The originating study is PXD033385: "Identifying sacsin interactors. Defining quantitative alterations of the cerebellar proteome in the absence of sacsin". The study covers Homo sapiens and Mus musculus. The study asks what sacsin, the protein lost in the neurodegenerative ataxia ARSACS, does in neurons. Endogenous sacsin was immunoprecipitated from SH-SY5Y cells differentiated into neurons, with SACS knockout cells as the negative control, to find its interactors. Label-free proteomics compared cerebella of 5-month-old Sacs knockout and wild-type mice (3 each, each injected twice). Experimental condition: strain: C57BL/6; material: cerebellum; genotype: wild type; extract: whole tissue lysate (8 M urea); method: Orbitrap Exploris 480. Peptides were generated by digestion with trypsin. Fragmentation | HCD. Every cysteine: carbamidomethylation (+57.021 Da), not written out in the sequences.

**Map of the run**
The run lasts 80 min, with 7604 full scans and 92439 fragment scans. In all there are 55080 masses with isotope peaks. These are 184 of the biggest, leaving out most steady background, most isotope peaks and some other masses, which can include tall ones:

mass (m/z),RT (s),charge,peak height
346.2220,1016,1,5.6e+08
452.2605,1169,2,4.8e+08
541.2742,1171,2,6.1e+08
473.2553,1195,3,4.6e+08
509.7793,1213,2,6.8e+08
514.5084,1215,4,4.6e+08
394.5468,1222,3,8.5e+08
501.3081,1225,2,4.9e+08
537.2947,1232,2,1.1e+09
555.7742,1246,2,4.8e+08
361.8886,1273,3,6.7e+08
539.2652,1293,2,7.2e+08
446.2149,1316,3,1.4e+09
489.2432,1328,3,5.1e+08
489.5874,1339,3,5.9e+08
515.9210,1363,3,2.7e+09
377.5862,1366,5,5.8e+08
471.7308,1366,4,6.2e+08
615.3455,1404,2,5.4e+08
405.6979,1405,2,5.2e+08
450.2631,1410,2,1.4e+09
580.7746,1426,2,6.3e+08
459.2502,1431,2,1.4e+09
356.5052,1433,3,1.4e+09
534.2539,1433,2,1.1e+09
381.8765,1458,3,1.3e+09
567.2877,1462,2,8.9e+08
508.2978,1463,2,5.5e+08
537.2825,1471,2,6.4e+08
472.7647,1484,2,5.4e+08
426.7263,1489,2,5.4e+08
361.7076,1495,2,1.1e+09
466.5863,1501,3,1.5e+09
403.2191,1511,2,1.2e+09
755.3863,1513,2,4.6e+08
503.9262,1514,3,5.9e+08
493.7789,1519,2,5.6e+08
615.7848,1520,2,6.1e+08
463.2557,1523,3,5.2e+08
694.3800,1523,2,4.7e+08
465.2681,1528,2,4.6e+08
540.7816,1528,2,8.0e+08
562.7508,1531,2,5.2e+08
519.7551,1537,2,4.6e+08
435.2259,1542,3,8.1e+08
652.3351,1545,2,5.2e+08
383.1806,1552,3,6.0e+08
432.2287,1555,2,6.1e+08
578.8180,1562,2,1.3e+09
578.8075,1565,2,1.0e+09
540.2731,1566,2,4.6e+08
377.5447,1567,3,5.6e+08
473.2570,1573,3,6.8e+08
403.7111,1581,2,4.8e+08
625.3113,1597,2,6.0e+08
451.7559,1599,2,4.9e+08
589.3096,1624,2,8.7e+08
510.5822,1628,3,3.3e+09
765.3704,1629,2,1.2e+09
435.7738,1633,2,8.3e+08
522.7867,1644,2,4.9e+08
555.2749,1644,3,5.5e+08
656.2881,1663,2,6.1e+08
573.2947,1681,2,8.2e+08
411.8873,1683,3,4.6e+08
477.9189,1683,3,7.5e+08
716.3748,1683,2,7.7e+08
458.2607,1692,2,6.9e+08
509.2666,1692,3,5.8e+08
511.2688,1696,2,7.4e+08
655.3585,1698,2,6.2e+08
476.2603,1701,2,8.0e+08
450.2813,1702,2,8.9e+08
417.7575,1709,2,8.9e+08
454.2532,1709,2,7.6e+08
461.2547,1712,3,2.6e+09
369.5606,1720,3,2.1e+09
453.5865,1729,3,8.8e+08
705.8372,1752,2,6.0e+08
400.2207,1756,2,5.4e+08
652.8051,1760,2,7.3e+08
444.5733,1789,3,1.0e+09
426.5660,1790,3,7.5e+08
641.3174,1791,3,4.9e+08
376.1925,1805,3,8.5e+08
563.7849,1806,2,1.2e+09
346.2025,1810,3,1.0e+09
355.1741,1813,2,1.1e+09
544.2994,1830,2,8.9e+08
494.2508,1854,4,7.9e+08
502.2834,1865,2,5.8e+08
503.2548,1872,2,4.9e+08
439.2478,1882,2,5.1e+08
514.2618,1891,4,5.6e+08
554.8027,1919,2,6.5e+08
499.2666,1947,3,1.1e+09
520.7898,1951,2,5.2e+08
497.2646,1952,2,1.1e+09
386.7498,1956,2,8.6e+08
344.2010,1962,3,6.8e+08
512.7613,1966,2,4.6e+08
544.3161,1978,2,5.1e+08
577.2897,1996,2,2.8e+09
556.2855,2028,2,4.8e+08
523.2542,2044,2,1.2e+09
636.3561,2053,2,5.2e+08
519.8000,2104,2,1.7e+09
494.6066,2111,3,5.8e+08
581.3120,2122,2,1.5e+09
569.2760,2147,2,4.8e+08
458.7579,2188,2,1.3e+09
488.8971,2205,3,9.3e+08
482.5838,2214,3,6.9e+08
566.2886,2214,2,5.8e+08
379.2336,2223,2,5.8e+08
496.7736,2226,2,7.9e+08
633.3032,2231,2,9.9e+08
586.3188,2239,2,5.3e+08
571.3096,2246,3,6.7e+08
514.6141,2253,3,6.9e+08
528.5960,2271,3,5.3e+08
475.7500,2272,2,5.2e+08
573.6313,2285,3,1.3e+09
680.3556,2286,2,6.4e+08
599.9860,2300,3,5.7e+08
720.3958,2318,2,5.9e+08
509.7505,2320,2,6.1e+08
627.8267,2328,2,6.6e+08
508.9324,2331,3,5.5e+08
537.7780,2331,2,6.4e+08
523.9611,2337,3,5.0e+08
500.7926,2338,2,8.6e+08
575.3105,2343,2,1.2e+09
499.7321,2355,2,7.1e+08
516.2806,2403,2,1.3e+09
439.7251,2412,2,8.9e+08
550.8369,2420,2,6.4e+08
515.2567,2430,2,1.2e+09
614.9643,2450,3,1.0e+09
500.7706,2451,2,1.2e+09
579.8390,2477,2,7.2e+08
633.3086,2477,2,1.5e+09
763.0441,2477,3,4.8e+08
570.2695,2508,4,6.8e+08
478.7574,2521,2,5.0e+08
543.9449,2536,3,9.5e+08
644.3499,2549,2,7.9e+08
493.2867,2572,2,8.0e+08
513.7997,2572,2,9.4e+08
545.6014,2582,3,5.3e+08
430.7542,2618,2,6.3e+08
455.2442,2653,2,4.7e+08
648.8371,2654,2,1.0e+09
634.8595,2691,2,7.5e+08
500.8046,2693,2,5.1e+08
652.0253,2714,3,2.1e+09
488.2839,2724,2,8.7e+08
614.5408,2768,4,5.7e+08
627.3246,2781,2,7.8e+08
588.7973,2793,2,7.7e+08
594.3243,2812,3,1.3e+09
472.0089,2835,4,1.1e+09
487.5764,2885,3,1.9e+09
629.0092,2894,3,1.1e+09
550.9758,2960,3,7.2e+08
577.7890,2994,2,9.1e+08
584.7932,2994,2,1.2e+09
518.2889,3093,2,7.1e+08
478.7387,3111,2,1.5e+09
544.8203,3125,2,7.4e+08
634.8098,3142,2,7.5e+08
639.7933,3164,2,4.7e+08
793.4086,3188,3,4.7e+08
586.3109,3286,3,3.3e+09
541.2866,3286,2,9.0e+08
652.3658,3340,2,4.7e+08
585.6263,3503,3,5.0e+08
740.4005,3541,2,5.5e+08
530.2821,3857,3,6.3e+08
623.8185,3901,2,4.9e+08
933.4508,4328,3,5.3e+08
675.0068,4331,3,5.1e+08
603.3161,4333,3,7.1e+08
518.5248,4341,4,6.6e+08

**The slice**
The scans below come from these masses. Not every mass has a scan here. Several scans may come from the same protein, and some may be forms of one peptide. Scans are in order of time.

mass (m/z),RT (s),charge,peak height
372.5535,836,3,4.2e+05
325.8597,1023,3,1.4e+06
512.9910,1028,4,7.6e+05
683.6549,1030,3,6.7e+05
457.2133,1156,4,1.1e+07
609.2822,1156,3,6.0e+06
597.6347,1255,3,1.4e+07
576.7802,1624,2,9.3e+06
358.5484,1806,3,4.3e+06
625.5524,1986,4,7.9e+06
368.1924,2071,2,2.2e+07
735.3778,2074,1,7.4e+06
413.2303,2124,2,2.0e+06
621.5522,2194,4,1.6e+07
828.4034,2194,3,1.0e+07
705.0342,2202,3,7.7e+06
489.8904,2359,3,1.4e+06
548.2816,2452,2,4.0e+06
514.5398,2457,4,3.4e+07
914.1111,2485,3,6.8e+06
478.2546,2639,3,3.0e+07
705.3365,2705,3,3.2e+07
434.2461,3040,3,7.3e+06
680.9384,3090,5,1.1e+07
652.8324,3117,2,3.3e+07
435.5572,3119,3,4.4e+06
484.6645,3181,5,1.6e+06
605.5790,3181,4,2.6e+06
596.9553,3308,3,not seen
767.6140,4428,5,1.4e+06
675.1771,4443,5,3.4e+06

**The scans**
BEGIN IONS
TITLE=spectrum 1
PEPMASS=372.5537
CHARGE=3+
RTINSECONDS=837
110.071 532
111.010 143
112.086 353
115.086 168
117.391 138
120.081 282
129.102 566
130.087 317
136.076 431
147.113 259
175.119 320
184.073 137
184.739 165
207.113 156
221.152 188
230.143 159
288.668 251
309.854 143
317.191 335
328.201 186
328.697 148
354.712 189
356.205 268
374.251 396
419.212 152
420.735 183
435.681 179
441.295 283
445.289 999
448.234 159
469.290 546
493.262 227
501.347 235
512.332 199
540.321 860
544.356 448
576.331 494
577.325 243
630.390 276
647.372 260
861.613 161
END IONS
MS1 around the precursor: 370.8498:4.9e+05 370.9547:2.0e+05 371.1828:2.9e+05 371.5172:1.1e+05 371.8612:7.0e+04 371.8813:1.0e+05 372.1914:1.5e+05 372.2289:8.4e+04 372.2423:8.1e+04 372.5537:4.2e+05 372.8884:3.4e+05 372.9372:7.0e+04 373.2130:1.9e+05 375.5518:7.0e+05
Putative peptide: QRALAMAARK
Estimated probability: 99%
Runners-up: none in contention
What each peak is: 147.113 [y1], 374.251 [y3], 445.289 [y4], 576.331 [y5], 288.668 [y5 2+], 647.372 [y6], 356.205 [b3], 469.290 [b4], 540.321 [b5], 129.102 [y1-H2O], 130.087 [y1-NH3], 441.295 [a4], 512.332 [a5], 112.086 [immonium R-NH3]

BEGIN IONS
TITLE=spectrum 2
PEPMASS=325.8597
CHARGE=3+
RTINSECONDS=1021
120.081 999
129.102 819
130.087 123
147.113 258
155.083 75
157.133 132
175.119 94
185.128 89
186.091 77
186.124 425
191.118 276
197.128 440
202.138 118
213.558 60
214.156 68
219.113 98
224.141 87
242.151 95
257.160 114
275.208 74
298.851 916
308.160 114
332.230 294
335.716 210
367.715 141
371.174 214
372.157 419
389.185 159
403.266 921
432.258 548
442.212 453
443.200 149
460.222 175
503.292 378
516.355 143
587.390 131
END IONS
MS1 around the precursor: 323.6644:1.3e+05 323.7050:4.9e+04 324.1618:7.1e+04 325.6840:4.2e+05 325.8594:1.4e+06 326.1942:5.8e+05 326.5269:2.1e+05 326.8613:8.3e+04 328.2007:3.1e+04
Putative peptide: QLM(+15.99)ALAGKK
Estimated probability: 99%
Runners-up: none in contention
What each peak is: 147.113 [y1], 275.208 [y2], 332.230 [y3], 403.266 [y4], 202.138 [y4 2+], 516.355 [y5], 587.390 [y6], 367.715 [y7 2+], 242.151 [b2], 389.185 [b3], 460.222 [b4], 129.102 [y1-H2O], 130.087 [y1-NH3], 335.716 [y7-CH4SO 2+], 224.141 [b2-H2O], 371.174 [b3-H2O], 372.157 [b3-NH3], 442.212 [b4-H2O], 443.200 [b4-NH3], 214.156 [a2], 157.133 [int(AL-CO)], 185.128 [int(AL)], 186.124 [int(GK)], 257.160 [int(AGK)]

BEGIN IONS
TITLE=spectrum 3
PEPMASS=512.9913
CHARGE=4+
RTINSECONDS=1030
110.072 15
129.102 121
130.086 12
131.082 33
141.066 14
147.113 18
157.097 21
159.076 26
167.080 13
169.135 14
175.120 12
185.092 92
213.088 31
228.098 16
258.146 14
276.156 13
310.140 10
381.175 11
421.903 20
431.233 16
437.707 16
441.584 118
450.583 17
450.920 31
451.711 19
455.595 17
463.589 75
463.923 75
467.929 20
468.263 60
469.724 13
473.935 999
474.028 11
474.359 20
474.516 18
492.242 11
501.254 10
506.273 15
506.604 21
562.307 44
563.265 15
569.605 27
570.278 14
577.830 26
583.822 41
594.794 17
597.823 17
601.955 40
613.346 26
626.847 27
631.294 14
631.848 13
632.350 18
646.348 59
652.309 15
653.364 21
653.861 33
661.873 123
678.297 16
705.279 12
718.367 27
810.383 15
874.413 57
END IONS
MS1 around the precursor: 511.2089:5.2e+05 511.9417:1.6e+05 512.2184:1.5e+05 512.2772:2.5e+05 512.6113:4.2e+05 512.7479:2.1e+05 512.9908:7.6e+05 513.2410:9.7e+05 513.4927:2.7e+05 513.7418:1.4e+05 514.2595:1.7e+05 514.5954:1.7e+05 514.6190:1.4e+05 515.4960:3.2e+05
Putative peptide: ASSPSGKMDGEKPVDASEEK
Estimated probability: 90%
Runners-up: none in contention
What each peak is: 147.113 [y1], 276.156 [y2], 563.265 [y5], 678.297 [y6], 874.413 [y8], 437.707 [y8 2+], 594.794 [y11 2+], 652.309 [y12 2+], 810.383 [y15 2+], 569.605 [y16 3+], 601.955 [y17 3+], 159.076 [b2], 129.102 [y1-H2O], 130.086 [y1-NH3], 258.146 [y2-H2O], 141.066 [b2-H2O], 228.098 [b3-H2O], 131.082 [a2]

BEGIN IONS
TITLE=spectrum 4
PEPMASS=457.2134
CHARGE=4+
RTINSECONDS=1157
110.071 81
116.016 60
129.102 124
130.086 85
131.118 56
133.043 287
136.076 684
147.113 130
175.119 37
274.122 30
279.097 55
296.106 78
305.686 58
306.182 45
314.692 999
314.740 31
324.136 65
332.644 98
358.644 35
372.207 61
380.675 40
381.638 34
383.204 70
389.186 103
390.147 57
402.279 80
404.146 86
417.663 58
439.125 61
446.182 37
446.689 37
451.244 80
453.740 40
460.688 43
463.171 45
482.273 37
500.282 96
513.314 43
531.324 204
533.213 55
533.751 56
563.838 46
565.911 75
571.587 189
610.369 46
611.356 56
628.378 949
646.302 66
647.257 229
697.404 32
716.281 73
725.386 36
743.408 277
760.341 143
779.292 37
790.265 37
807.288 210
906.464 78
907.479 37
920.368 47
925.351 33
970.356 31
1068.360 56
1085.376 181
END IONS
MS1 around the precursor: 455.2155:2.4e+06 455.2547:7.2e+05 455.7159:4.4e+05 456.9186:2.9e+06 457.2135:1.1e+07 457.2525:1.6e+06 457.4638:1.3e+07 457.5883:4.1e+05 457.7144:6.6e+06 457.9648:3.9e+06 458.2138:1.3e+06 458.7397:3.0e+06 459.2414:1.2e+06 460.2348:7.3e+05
Putative peptide: ICRESNCYDPERVK
Estimated probability: 99%
Runners-up: none in contention
What each peak is: 147.113 [y1], 402.279 [y3], 531.324 [y4], 628.378 [y5], 314.692 [y5 2+], 743.408 [y6], 372.207 [y6 2+], 906.464 [y7], 453.740 [y7 2+], 533.751 [y8 2+], 571.587 [y13 3+], 274.122 [b2], 646.302 [b5], 760.341 [b6], 380.675 [b6 2+], 920.368 [b7], 460.688 [b7 2+], 129.102 [y1-H2O], 130.086 [y1-NH3], 513.314 [y4-H2O], 610.369 [y5-H2O], 611.356 [y5-NH3], 305.686 [y5-H2O 2+], 306.182 [y5-NH3 2+], 725.386 [y6-H2O], 533.213 [b8-H2O 2+], 279.097 [int(YD)], 383.204 [int(PER)], 439.125 [int(CYD)], 446.182 [int(CRE)], 482.273 [int(PERV)], 133.043 [immonium C(cam)], 136.076 [immonium Y]

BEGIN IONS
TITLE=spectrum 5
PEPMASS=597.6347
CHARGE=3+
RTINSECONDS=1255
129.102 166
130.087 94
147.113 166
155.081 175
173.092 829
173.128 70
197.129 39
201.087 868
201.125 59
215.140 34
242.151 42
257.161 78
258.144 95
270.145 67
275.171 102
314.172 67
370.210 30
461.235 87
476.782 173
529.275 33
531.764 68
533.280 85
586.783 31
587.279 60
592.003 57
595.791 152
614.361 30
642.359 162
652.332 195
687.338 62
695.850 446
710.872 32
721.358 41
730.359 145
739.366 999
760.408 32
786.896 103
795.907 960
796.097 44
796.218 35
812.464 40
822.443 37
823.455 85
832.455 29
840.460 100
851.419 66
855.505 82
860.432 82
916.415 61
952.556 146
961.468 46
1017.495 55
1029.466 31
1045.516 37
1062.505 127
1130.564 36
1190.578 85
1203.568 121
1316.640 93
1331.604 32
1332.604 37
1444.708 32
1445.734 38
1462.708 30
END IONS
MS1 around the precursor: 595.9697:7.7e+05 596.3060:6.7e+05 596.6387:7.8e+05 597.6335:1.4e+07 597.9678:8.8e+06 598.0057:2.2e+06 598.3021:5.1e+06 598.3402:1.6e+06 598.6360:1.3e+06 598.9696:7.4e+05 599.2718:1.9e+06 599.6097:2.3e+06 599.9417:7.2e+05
Putative peptide: AELSSLQTSRQEGEQK
Estimated probability: 99%
Runners-up: none in contention
What each peak is: 147.113 [y1], 275.171 [y2], 461.235 [y4], 961.468 [y8], 531.764 [y9 2+], 1190.578 [y10], 595.791 [y10 2+], 652.332 [y11 2+], 695.850 [y12 2+], 739.366 [y13 2+], 795.907 [y14 2+], 860.432 [y15 2+], 201.087 [b2], 314.172 [b3], 129.102 [y1-H2O], 130.087 [y1-NH3], 257.161 [y2-H2O], 258.144 [y2-NH3], 586.783 [y10-H2O 2+], 587.279 [y10-NH3 2+], 687.338 [y12-NH3 2+], 730.359 [y13-H2O 2+], 786.896 [y14-H2O 2+], 851.419 [y15-H2O 2+], 173.092 [a2], 173.128 [int(LS-CO)], 201.125 [int(LS)], 242.151 [int(LQ)]

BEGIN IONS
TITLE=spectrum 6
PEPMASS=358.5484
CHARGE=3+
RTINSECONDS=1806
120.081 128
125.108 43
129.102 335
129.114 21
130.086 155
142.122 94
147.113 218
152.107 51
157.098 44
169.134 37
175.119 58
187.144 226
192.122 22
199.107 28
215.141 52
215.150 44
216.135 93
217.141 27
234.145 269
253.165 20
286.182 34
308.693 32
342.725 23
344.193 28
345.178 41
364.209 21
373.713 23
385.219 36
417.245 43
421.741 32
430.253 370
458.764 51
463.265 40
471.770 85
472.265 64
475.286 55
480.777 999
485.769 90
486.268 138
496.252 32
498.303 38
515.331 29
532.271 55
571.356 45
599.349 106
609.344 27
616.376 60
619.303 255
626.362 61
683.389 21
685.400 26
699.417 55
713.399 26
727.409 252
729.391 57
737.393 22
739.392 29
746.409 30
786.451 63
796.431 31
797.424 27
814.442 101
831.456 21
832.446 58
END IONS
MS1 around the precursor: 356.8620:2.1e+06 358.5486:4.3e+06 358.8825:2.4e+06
Putative peptide: LTLRDLQSK
Estimated probability: 99%
Runners-up: none in contention
What each peak is: 147.113 [y1], 234.145 [y2], 475.286 [y4], 746.409 [y6], 373.713 [y6 2+], 430.253 [y7 2+], 480.777 [y8 2+], 215.141 [b2], 599.349 [b5], 129.102 [y1-H2O], 130.086 [y1-NH3], 216.135 [y2-H2O], 344.193 [y3-H2O], 345.178 [y3-NH3], 729.391 [y6-NH3], 421.741 [y7-NH3 2+], 471.770 [y8-H2O 2+], 472.265 [y8-NH3 2+], 187.144 [a2], 571.356 [a5], 385.219 [int(LRD)], 486.268 [int(TLRD)], 498.303 [int(LRDL)], 129.114 [immonium R]

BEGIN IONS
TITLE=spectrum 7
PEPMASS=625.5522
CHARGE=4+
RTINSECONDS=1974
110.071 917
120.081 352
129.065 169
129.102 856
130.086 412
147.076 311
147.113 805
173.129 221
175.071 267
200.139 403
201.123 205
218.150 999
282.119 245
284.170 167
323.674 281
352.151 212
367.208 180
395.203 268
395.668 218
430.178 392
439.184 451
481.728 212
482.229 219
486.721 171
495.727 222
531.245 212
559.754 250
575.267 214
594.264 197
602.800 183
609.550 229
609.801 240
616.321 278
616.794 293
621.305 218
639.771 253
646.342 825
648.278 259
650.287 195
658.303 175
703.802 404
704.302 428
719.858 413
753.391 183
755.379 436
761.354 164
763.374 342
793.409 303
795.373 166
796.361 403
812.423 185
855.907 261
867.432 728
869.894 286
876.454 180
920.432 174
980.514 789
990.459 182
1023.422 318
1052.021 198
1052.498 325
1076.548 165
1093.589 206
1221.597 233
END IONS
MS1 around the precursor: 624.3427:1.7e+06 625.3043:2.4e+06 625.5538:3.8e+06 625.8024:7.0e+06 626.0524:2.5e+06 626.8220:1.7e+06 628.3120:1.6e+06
Putative peptide: M(+15.99)FDRHSSLAGCQIINYRTDAK
Estimated probability: 99%
Runners-up: none in contention
What each peak is: 147.113 [y1], 218.150 [y2], 753.391 [y6], 867.432 [y7], 980.514 [y8], 1093.589 [y9], 719.858 [y12 2+], 755.379 [y13 2+], 352.151 [b5 2+], 395.668 [b6 2+], 439.184 [b7 2+], 495.727 [b8 2+], 531.245 [b9 2+], 559.754 [b10 2+], 639.771 [b11 2+], 703.802 [b12 2+], 761.354 [b19 3+], 129.102 [y1-H2O], 130.086 [y1-NH3], 200.139 [y2-H2O], 201.123 [y2-NH3], 430.178 [b7-H2O 2+], 486.721 [b8-H2O 2+], 609.550 [precursor-CH4SO 4+], 129.065 [int(AG)], 147.076 [int(SS-CO)], 175.071 [int(SS)], 110.071 [immonium H], 120.081 [immonium F], 609.801 [precursor-CH4SO 4+ 13C], 704.302 [b12 2+ 13C]

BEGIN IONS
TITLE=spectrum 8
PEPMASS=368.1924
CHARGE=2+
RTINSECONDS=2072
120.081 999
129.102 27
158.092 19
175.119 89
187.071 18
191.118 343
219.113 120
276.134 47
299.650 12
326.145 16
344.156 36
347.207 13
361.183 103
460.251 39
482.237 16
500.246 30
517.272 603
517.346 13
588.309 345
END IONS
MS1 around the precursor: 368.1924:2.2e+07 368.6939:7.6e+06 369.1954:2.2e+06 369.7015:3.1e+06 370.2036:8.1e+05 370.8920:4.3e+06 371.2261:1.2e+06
Putative peptide: AFGVGER
Estimated probability: 95%
Runners-up: none in contention
What each peak is: 175.119 [y1], 361.183 [y3], 460.251 [y4], 517.272 [y5], 219.113 [b2], 276.134 [b3], 158.092 [y1-NH3], 344.156 [y3-NH3], 500.246 [y5-NH3], 191.118 [a2], 187.071 [int(GE)], 120.081 [immonium F]

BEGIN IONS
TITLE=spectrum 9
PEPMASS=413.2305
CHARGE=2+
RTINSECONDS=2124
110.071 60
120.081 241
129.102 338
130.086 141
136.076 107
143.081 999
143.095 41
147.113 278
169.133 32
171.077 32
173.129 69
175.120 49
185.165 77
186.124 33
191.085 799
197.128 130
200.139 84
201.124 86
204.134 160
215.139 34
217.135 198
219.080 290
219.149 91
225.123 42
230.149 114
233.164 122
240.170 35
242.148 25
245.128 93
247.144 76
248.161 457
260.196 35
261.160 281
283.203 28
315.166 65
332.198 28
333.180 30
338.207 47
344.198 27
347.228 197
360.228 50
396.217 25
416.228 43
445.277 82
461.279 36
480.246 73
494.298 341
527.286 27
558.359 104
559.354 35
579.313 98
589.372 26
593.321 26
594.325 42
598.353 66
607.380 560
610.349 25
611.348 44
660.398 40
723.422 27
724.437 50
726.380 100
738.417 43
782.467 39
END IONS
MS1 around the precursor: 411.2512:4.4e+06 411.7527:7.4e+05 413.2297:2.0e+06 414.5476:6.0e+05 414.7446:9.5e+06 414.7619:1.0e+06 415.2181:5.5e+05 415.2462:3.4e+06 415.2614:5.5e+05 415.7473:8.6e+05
Putative peptide: SMIFVTK
Estimated probability: 99%
Runners-up: none in contention
What each peak is: 147.113 [y1], 248.161 [y2], 347.228 [y3], 494.298 [y4], 607.380 [y5], 738.417 [y6], 219.080 [b2], 129.102 [y1-H2O], 130.086 [y1-NH3], 230.149 [y2-H2O], 589.372 [y5-H2O], 191.085 [a2], 173.129 [int(VT-CO)], 201.124 [int(VT)], 219.149 [int(FV-CO)], 233.164 [int(IF-CO)], 247.144 [int(FV)], 261.160 [int(IF)], 360.228 [int(IFV)], 461.279 [int(IFVT)], 120.081 [immonium F]

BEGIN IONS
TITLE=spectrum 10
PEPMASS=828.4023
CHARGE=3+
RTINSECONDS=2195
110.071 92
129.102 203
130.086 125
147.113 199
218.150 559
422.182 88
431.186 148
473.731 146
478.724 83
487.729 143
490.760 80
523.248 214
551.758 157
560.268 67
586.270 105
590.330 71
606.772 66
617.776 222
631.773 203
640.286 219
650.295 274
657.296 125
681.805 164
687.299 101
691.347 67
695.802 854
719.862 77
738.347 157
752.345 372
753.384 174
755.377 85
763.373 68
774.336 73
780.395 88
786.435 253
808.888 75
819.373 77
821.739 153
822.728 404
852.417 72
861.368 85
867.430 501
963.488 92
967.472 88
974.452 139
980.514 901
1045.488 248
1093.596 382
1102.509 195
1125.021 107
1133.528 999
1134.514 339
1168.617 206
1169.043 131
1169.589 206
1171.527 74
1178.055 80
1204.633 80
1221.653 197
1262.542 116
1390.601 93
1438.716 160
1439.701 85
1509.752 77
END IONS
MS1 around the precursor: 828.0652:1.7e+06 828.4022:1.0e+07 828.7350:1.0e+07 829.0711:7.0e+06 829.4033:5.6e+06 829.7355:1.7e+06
Against scan 7, the neutral mass is about 15.99 Da lighter. Shared peaks include scan 7's y1, y2, y6, y7, y8, y9, y12 2+ and y13 2+. Moved by the same mass, divided by the ion's charge: scan 7's b7 2+ to 431.186, b8 2+ to 487.729, b9 2+ to 523.248, b10 2+ to 551.758, b11 2+ to 631.773.
Putative peptide: MFDRHSSLAGCQIINYRTDAK
Estimated probability: 99%
Runners-up: none in contention
What each peak is: 147.113 [y1], 218.150 [y2], 590.330 [y5], 753.384 [y6], 867.430 [y7], 980.514 [y8], 490.760 [y8 2+], 1093.596 [y9], 1221.653 [y10], 691.347 [y11 2+], 1438.716 [y12], 719.862 [y12 2+], 1509.752 [y13], 755.377 [y13 2+], 967.472 [y17 2+], 687.299 [b5], 774.336 [b6], 861.368 [b7], 431.186 [b7 2+], 974.452 [b8], 487.729 [b8 2+], 1045.488 [b9], 523.248 [b9 2+], 1102.509 [b10], 551.758 [b10 2+], 1262.542 [b11], 631.773 [b11 2+], 1390.601 [b12], 695.802 [b12 2+], 752.345 [b13 2+], 808.888 [b14 2+], 1133.528 [b19 2+], 1169.043 [b20 2+], 129.102 [y1-H2O], 130.086 [y1-NH3], 963.488 [y8-NH3], 1204.633 [y10-NH3], 422.182 [b7-H2O 2+], 478.724 [b8-H2O 2+], 1125.021 [b19-NH3 2+], 822.728 [precursor-NH3 3+], 110.071 [immonium H]

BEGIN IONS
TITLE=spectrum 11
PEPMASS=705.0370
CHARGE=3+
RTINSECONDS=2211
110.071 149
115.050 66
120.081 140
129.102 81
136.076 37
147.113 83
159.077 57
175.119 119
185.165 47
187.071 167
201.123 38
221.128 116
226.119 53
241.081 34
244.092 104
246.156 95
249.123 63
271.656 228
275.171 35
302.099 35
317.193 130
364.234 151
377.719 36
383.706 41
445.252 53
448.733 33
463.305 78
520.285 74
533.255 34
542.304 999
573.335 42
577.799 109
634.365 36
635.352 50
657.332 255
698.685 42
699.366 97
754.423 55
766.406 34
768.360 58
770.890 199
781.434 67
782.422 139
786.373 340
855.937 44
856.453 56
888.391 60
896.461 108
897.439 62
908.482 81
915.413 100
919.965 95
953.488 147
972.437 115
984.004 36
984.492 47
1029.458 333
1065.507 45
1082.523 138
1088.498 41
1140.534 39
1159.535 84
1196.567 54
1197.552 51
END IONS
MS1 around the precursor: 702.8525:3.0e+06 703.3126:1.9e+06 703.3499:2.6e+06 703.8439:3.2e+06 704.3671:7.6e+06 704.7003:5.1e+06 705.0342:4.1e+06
Putative peptide: RRLQQELDDATVDLGQQK
Estimated probability: 90%
Runners-up: none in contention
What each peak is: 147.113 [y1], 275.171 [y2], 573.335 [y5], 520.285 [b8 2+], 577.799 [b9 2+], 770.890 [b13 2+], 855.937 [b15 2+], 919.965 [b16 2+], 984.004 [b17 2+], 129.102 [y1-H2O], 699.366 [precursor-NH3 3+]

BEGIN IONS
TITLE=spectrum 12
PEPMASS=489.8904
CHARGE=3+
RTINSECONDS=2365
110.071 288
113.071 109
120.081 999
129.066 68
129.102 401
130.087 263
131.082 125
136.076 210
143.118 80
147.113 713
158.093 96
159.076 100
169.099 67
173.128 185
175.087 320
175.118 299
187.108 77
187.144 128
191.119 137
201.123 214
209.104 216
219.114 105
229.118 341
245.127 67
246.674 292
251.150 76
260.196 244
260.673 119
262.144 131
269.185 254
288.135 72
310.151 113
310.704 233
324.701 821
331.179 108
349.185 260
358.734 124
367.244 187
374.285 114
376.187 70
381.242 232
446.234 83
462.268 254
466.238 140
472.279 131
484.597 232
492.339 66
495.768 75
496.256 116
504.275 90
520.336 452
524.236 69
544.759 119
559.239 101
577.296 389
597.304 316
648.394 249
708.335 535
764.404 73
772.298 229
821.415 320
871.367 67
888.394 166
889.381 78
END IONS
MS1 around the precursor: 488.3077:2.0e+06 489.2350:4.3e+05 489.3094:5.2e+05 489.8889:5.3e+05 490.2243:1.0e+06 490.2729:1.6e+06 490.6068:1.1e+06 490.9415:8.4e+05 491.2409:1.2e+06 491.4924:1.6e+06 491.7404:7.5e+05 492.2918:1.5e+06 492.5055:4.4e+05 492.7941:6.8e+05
Putative peptide: AHTMTDDVTFW(+15.99)K
Estimated probability: 90%
Runners-up: none in contention
What each peak is: 147.113 [y1], 349.185 [y2], 496.256 [y3], 597.304 [y4], 209.104 [b2], 310.151 [b3], 772.298 [b7], 871.367 [b8], 129.102 [y1-H2O], 130.087 [y1-NH3], 331.179 [y2-H2O], 524.236 [b5-H2O], 110.071 [immonium H], 120.081 [immonium F]

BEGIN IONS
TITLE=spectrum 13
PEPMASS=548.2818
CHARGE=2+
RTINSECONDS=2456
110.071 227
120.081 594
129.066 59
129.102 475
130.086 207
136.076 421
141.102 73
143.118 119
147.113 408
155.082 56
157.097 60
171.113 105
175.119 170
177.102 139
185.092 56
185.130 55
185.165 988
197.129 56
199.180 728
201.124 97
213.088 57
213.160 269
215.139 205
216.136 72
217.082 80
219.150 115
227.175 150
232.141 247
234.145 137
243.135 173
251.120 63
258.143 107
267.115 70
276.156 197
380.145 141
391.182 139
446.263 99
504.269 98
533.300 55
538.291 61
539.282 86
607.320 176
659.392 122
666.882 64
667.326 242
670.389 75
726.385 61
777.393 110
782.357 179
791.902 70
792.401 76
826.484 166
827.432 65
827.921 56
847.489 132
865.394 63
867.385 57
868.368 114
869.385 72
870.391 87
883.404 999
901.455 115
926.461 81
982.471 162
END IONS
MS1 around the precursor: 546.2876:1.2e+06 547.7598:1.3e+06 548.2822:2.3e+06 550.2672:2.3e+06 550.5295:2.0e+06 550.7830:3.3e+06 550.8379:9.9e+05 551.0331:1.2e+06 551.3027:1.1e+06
Putative peptide: LVTDYLDEK
Estimated probability: 99%
Runners-up: none in contention
What each peak is: 147.113 [y1], 276.156 [y2], 391.182 [y3], 504.269 [y4], 667.326 [y5], 782.357 [y6], 883.404 [y7], 982.471 [y8], 213.160 [b2], 129.102 [y1-H2O], 130.086 [y1-NH3], 258.143 [y2-H2O], 865.394 [y7-H2O], 185.165 [a2], 201.124 [int(VT)], 217.082 [int(TD)], 380.145 [int(TDY)], 136.076 [immonium Y]

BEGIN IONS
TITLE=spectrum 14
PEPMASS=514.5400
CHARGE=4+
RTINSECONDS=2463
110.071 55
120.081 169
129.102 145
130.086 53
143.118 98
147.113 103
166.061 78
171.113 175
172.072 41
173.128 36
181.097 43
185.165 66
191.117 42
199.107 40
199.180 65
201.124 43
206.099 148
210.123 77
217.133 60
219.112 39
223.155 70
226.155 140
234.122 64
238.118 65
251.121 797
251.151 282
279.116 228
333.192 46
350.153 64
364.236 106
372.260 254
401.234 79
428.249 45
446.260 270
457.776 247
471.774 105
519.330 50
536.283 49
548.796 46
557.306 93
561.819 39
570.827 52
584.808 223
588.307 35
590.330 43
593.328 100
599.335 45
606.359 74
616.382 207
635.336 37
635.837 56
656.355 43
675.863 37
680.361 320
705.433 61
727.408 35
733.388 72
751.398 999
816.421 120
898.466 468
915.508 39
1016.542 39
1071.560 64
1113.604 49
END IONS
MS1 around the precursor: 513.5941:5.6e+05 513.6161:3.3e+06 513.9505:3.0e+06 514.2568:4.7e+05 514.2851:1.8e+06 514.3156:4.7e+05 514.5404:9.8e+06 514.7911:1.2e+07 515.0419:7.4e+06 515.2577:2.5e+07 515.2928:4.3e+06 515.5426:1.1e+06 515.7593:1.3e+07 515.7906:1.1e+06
Putative peptide: LHIIEVGT(-18.01)PPTGNQPFPKK
Estimated probability: 80%
Runners-up: none in contention
What each peak is: 147.113 [y1], 372.260 [y3], 519.330 [y4], 616.382 [y5], 915.508 [y8], 1016.542 [y9], 1113.604 [y10], 557.306 [y10 2+], 675.863 [y13 2+], 251.151 [b2], 364.236 [b3], 606.359 [b5], 705.433 [b6], 471.774 [b9 2+], 570.827 [b11 2+], 599.335 [b12 2+], 656.355 [b13 2+], 129.102 [y1-H2O], 130.086 [y1-NH3], 727.408 [y6-NH3], 898.466 [y8-NH3], 548.796 [y10-NH3 2+], 561.819 [b11-H2O 2+], 590.330 [b12-H2O 2+], 223.155 [a2], 238.118 [int(GT(-18.01)P)], 110.071 [immonium H], 120.081 [immonium F]

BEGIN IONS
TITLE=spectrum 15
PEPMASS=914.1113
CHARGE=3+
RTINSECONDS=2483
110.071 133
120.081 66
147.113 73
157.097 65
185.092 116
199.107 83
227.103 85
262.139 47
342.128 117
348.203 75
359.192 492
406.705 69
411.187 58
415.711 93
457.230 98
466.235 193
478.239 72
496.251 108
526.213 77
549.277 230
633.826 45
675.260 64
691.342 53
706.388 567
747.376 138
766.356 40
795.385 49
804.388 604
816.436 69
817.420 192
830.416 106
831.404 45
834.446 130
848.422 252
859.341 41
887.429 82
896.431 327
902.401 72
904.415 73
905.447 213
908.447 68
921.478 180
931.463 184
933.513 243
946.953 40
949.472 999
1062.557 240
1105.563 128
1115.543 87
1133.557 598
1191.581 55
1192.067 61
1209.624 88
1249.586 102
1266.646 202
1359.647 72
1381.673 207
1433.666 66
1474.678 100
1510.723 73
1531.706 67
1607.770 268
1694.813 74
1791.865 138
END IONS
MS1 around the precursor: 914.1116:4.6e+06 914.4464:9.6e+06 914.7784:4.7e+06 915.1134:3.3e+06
Putative peptide: TGRYAPTTTPSPEDGFEVQPLHPDK
Estimated probability: 99%
Runners-up: none in contention
What each peak is: 147.113 [y1], 262.139 [y2], 359.192 [y3], 496.251 [y4], 706.388 [y6], 834.446 [y7], 933.513 [y8], 1062.557 [y9], 1209.624 [y10], 1266.646 [y11], 633.826 [y11 2+], 1381.673 [y12], 691.342 [y12 2+], 1510.723 [y13], 1607.770 [y14], 804.388 [y14 2+], 1694.813 [y15], 1791.865 [y16], 896.431 [y16 2+], 946.953 [y17 2+], 478.239 [b4], 549.277 [b5], 747.376 [b7], 848.422 [b8], 949.472 [b9], 1133.557 [b11], 1359.647 [b13], 1474.678 [b14], 1531.706 [b15], 766.356 [b15 2+], 904.415 [b17 2+], 1191.581 [b22 2+], 816.436 [y7-H2O], 817.420 [y7-NH3], 795.385 [y14-H2O 2+], 887.429 [y16-H2O 2+], 830.416 [b8-H2O], 831.404 [b8-NH3], 415.711 [b8-H2O 2+], 931.463 [b9-H2O], 466.235 [b9-H2O 2+], 1115.543 [b11-H2O], 921.478 [a9], 1105.563 [a11], 157.097 [int(PS-CO)], 185.092 [int(PS)], 199.107 [int(PT)], 227.103 [int(PE)], 342.128 [int(PED)], 348.203 [int(PLH)], 411.187 [int(PSPE)], 526.213 [int(PSPED)], 675.260 [int(PEDGFE)], 110.071 [immonium H], 120.081 [immonium F]

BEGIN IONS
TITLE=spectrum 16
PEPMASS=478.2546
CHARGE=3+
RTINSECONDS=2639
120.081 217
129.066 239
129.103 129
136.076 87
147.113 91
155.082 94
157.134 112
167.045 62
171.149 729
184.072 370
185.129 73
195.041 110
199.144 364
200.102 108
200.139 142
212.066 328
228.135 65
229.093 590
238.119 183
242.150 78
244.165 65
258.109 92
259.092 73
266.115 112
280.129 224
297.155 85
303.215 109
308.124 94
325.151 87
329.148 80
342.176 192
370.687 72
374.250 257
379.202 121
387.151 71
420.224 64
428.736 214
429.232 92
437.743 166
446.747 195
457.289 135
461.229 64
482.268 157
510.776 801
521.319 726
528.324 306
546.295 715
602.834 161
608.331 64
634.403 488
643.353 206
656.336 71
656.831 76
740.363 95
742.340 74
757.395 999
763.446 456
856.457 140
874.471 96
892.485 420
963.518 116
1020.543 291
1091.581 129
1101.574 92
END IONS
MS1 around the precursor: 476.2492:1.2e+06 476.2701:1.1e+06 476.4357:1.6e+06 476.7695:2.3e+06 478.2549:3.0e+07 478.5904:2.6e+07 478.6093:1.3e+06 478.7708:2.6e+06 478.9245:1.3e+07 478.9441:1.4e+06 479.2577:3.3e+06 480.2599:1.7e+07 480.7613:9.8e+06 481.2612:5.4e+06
Putative peptide: NNLAGAEELFARK
Estimated probability: 99%
Runners-up: none in contention
What each peak is: 147.113 [y1], 303.215 [y2], 374.250 [y3], 521.319 [y4], 634.403 [y5], 763.446 [y6], 892.485 [y7], 446.747 [y7 2+], 963.518 [y8], 482.268 [y8 2+], 1020.543 [y9], 510.776 [y9 2+], 1091.581 [y10], 546.295 [y10 2+], 602.834 [y11 2+], 229.093 [b2], 342.176 [b3], 129.103 [y1-H2O], 874.471 [y7-H2O], 437.743 [y7-H2O 2+], 212.066 [b2-NH3], 325.151 [b3-NH3], 129.066 [int(AG)], 157.134 [int(LA-CO)], 185.129 [int(LA)], 200.102 [int(AGA)], 200.139 [int(NL-CO)], 228.135 [int(NL)], 242.150 [int(LAG)], 258.109 [int(GAE)], 259.092 [int(EE)], 387.151 [int(GAEE)], 120.081 [immonium F]

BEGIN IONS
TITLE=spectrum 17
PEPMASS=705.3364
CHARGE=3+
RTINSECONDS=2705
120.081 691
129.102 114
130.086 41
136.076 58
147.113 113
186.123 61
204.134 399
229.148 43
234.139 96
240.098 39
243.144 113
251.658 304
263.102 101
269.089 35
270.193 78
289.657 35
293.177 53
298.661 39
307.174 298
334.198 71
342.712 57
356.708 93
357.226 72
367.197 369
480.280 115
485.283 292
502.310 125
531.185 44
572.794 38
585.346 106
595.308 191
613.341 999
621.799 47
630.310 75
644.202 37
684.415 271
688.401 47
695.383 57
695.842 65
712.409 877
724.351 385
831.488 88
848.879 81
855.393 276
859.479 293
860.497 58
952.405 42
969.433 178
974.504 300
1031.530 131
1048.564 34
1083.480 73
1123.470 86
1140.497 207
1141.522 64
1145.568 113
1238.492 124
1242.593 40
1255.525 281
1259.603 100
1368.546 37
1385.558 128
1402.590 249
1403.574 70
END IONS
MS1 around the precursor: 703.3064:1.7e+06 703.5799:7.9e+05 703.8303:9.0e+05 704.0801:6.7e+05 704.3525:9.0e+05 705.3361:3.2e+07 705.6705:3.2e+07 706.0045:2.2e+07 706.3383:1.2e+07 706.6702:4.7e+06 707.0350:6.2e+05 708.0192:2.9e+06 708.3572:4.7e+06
Putative peptide: RISQQVFDGNNMEDIYGK
Estimated probability: 99%
Runners-up: none in contention
What each peak is: 147.113 [y1], 204.134 [y2], 367.197 [y3], 480.280 [y4], 595.308 [y5], 724.351 [y6], 855.393 [y7], 969.433 [y8], 1083.480 [y9], 1140.497 [y10], 1255.525 [y11], 1402.590 [y12], 270.193 [b2], 357.226 [b3], 485.283 [b4], 243.144 [b4 2+], 613.341 [b5], 307.174 [b5 2+], 712.409 [b6], 356.708 [b6 2+], 859.479 [b7], 974.504 [b8], 1031.530 [b9], 1145.568 [b10], 1259.603 [b11], 630.310 [b11 2+], 129.102 [y1-H2O], 130.086 [y1-NH3], 186.123 [y2-H2O], 952.405 [y8-NH3], 1123.470 [y10-NH3], 1238.492 [y11-NH3], 1385.558 [y12-NH3], 234.139 [b4-H2O 2+], 298.661 [b5-NH3 2+], 695.383 [b6-NH3], 1242.593 [b11-NH3], 621.799 [b11-NH3 2+], 585.346 [a5], 684.415 [a6], 831.488 [a7], 263.102 [int(FD)], 120.081 [immonium F], 136.076 [immonium Y]

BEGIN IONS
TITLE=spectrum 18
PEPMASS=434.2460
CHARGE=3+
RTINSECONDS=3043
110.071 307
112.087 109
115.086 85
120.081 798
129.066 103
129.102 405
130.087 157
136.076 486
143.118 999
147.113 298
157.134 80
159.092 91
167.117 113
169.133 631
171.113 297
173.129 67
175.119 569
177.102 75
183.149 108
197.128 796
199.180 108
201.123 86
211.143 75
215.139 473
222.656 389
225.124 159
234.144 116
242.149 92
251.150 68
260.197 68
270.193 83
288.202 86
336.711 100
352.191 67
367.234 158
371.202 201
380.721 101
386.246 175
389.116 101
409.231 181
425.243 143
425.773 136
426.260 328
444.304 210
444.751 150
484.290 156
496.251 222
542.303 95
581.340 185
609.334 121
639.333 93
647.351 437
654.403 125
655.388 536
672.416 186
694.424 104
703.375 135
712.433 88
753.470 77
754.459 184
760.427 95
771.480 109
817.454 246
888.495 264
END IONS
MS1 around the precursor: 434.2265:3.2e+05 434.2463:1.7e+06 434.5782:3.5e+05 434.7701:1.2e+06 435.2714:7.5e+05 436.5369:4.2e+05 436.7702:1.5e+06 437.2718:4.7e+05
Putative peptide: ELGIAGLYLHSK
Estimated probability: 99%
Runners-up: none in contention
What each peak is: 147.113 [y1], 234.144 [y2], 371.202 [y3], 484.290 [y4], 647.351 [y5], 760.427 [y6], 380.721 [y6 2+], 409.231 [y7 2+], 888.495 [y8], 444.751 [y8 2+], 817.454 [b8], 129.102 [y1-H2O], 130.087 [y1-NH3], 177.102 [y3-H2O 2+], 225.124 [b2-H2O], 215.139 [a2], 242.149 [int(GIA)], 110.071 [immonium H], 136.076 [immonium Y]

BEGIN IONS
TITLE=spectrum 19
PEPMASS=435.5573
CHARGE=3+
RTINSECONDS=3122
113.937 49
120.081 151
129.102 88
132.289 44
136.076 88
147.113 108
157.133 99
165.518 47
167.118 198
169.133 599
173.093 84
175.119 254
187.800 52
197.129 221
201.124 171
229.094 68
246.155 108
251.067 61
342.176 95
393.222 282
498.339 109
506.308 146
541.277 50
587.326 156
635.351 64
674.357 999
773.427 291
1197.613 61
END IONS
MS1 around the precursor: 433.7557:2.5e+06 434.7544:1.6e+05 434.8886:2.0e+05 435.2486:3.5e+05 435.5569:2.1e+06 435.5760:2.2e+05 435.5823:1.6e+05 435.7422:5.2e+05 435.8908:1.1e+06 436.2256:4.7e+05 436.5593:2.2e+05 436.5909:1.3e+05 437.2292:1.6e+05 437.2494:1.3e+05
Compared with scan 16, the neutral mass is about 128.09 Da lighter. The peaks in common include that scan's b2 and b3. Shifted by that mass: that scan's y2 to 175.119 (y1 here), y3 to 246.155 (y2 here), y4 to 393.222 (y3 here), y5 to 506.308 (y4 here), y6 to 635.351 (y5 here).
Putative peptide: NNLAGAEELFAR
Estimated probability: 99%
Runners-up: none in contention
What each peak is: 175.119 [y1], 246.155 [y2], 393.222 [y3], 506.308 [y4], 635.351 [y5], 229.094 [b2], 342.176 [b3], 541.277 [b6], 120.081 [immonium F]

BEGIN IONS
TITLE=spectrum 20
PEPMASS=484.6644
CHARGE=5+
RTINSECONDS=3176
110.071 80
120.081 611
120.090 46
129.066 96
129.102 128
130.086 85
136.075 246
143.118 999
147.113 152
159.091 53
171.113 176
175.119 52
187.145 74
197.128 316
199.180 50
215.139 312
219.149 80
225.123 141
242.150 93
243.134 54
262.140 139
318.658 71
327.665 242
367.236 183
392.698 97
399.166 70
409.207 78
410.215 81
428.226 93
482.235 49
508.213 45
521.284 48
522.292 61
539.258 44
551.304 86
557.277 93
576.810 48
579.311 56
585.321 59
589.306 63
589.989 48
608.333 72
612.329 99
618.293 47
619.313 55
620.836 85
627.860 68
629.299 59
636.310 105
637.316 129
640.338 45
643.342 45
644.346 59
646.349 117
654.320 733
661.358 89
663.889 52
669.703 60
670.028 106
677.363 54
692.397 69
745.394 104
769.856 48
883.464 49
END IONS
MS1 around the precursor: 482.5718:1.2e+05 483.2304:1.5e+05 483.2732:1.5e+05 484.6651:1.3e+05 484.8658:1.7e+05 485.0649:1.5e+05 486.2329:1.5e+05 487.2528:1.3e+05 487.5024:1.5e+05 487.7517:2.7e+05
Putative peptide: ELGIAGLYLHSKLEQIPEGSHK
Estimated probability: 90%
Runners-up: none in contention
What each peak is: 147.113 [y1], 428.226 [y4], 557.277 [y5], 654.320 [y6], 327.665 [y6 2+], 745.394 [y13 2+], 883.464 [y15 2+], 589.306 [y15 3+], 669.703 [y18 3+], 243.134 [b2], 129.102 [y1-H2O], 130.086 [y1-NH3], 410.215 [y4-H2O], 539.258 [y5-H2O], 636.310 [y6-H2O], 318.658 [y6-H2O 2+], 225.123 [b2-H2O], 215.139 [a2], 242.150 [int(GIA)], 508.213 [int(PEGSH)], 110.071 [immonium H], 136.075 [immonium Y]

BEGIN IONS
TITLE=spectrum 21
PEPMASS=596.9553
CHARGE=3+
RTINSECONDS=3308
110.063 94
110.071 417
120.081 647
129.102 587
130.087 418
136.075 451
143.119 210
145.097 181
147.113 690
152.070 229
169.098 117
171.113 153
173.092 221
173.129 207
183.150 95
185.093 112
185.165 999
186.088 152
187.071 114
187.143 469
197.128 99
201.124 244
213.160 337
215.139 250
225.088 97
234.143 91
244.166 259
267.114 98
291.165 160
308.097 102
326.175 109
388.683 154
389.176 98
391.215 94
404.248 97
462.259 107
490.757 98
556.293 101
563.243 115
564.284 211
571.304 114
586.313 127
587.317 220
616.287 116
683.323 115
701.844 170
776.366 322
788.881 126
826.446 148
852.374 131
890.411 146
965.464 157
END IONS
Putative peptide: TLGQWIAENPDCLGSK
Estimated probability: 99%
Runners-up: none in contention
What each peak is: 147.113 [y1], 234.143 [y2], 291.165 [y3], 404.248 [y4], 564.284 [y5], 776.366 [y7], 388.683 [y7 2+], 890.411 [y8], 215.139 [b2], 129.102 [y1-H2O], 130.087 [y1-NH3], 197.128 [b2-H2O], 187.143 [a2], 244.166 [a3]

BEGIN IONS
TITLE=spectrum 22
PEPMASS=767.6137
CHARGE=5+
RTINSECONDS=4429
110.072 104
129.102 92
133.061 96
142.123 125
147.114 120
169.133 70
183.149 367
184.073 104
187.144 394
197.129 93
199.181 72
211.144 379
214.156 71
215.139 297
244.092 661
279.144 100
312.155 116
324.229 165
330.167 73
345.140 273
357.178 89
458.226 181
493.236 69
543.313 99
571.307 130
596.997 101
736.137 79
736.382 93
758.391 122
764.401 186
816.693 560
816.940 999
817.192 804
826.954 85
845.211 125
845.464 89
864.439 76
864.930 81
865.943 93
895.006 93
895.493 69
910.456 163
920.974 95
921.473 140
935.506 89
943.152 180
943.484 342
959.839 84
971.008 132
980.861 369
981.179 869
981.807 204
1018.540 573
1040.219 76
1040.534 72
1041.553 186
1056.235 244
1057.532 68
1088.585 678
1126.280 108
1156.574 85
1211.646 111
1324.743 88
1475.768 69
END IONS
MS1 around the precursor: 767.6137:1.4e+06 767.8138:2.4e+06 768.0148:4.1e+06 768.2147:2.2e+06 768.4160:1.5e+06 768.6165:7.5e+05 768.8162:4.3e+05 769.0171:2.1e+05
Putative peptide: LTDQLPLIIVCDRFDFVHDLVLYLYRNNLQK
Estimated probability: 90%
Runners-up: none in contention
What each peak is: 147.114 [y1], 935.506 [y7], 1211.646 [y9], 1324.743 [y10], 596.997 [y14 3+], 943.152 [y22 3+], 1018.540 [y24 3+], 1056.235 [y25 3+], 1088.585 [y26 3+], 1126.280 [y27 3+], 215.139 [b2], 330.167 [b3], 458.226 [b4], 571.307 [b5], 129.102 [y1-H2O], 197.129 [b2-H2O], 312.155 [b3-H2O], 187.144 [a2], 543.313 [a5], 324.229 [int(LPL)], 345.140 [int(TDQ)], 357.178 [int(DQL)], 110.072 [immonium H], 943.484 [y22 3+ 13C]

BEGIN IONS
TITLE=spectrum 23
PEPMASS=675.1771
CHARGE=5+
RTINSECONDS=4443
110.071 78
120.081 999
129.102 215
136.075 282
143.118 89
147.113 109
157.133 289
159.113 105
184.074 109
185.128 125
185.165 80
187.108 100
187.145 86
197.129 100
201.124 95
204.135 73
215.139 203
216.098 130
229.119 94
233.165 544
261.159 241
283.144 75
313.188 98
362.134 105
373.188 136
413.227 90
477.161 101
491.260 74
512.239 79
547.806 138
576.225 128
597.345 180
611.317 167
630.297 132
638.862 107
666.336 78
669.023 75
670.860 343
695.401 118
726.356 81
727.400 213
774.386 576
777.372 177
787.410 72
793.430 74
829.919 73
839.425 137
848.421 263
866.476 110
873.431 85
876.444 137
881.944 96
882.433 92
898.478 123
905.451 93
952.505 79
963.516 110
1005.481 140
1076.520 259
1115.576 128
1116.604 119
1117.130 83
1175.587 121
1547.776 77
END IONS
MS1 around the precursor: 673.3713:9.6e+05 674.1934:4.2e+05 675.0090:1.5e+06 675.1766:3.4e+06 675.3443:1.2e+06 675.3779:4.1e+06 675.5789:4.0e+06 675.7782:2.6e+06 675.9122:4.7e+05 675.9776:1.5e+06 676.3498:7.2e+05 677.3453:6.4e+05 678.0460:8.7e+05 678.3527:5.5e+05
Putative peptide: AIQFYLEFKPLLLNDLLM(+15.99)VLSPRLDHTR
Estimated probability: 90%
Runners-up: none in contention
What each peak is: 413.227 [y3], 491.260 [y8 2+], 547.806 [y9 2+], 597.345 [y10 2+], 670.860 [y11 2+], 727.400 [y12 2+], 898.478 [y15 2+], 185.128 [b2], 313.188 [b3], 963.516 [y8-H2O], 638.862 [y11-CH4SO 2+], 695.401 [y12-CH4SO 2+], 866.476 [y15-CH4SO 2+], 848.421 [b7-NH3], 157.133 [a2], 110.071 [immonium H], 120.081 [immonium F], 136.075 [immonium Y]
Another precursor seems to contribute: FLSQPFQVAEVFTGHMGK/3 at m/z 675.01, with 147.113 [y1], 204.135 [y2], 261.159 [b2], 777.372 [y7], 876.444 [y8], 1005.481 [y9], 1076.520 [y10], 1175.587 [y11], 1547.776 [y14]

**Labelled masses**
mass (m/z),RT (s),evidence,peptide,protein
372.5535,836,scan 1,QRALAMAARK,Myh14
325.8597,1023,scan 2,QLM(+15.99)ALAGKK,Map4
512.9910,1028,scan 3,ASSPSGKMDGEKPVDASEEK,Tars1
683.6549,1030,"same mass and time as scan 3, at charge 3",ASSPSGKMDGEKPVDASEEK,Tars1
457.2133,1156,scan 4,ICRESNCYDPERVK,Cltc
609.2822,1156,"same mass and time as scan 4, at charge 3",ICRESNCYDPERVK,Cltc
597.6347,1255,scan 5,AELSSLQTSRQEGEQK,Myh14
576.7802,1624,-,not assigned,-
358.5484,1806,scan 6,LTLRDLQSK,Gga1
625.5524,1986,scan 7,M(+15.99)FDRHSSLAGCQIINYRTDAK,Cltc
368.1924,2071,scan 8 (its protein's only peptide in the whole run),AFGVGER,Ahdc1 (rests on one peptide)
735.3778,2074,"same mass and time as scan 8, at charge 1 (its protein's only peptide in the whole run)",AFGVGER,Ahdc1 (rests on one peptide)
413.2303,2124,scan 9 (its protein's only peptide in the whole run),SMIFVTK,Cdadc1 (rests on one peptide)
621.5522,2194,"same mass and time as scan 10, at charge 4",MFDRHSSLAGCQIINYRTDAK,Cltc
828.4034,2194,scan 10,MFDRHSSLAGCQIINYRTDAK,Cltc
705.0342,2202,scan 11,RRLQQELDDATVDLGQQK,Myh14
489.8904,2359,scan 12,AHTMTDDVTFW(+15.99)K,Cltc
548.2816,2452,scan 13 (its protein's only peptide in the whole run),LVTDYLDEK,Tbcd (rests on one peptide)
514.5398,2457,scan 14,LHIIEVGT(-18.01)PPTGNQPFPKK (uncertain),"Cltc, if the peptide is right"
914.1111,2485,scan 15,TGRYAPTTTPSPEDGFEVQPLHPDK,Slc6a9
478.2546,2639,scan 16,NNLAGAEELFARK,Cltc
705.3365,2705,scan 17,RISQQVFDGNNMEDIYGK,Mpi
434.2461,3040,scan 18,ELGIAGLYLHSK,Map4
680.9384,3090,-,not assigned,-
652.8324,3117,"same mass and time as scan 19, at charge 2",NNLAGAEELFAR,Cltc
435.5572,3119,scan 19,NNLAGAEELFAR,Cltc
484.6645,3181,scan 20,ELGIAGLYLHSKLEQIPEGSHK,Map4
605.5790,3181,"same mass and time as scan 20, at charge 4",ELGIAGLYLHSKLEQIPEGSHK,Map4
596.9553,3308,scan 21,TLGQWIAENPDCLGSK,Mpi
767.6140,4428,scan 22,LTDQLPLIIVCDRFDFVHDLVLYLYRNNLQK,Cltc
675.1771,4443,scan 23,AIQFYLEFKPLLLNDLLM(+15.99)VLSPRLDHTR,Cltc

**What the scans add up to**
- Scans 1, 5 and 11: 3 peptides of Myosin-14 (Myh14, Q6URW6). These scans cover residues 1259-1274, 1444-1461 and 1632-1641 of its 2000 residues.
- Scans 2, 18 and 20: 3 peptides of Microtubule-associated protein (Map4, E9PZ43). These scans cover residues 409-430 and 455-463 of its 933 residues.
- Scans 4, 7, 10, 12, 16, 19, 22 and 23: 7 peptides of Clathrin heavy chain 1 (Cltc, Q68FD5). These scans cover residues 101-112, 141-161, 355-367, 747-760, 768-798 and 1407-1434 of its 1675 residues. Scan 14 may belong here too.
- Scans 17 and 21: 2 peptides of Mannose-6-phosphate isomerase (Mpi, Q924M7). These scans cover residues 70-85 and 219-236 of its 423 residues.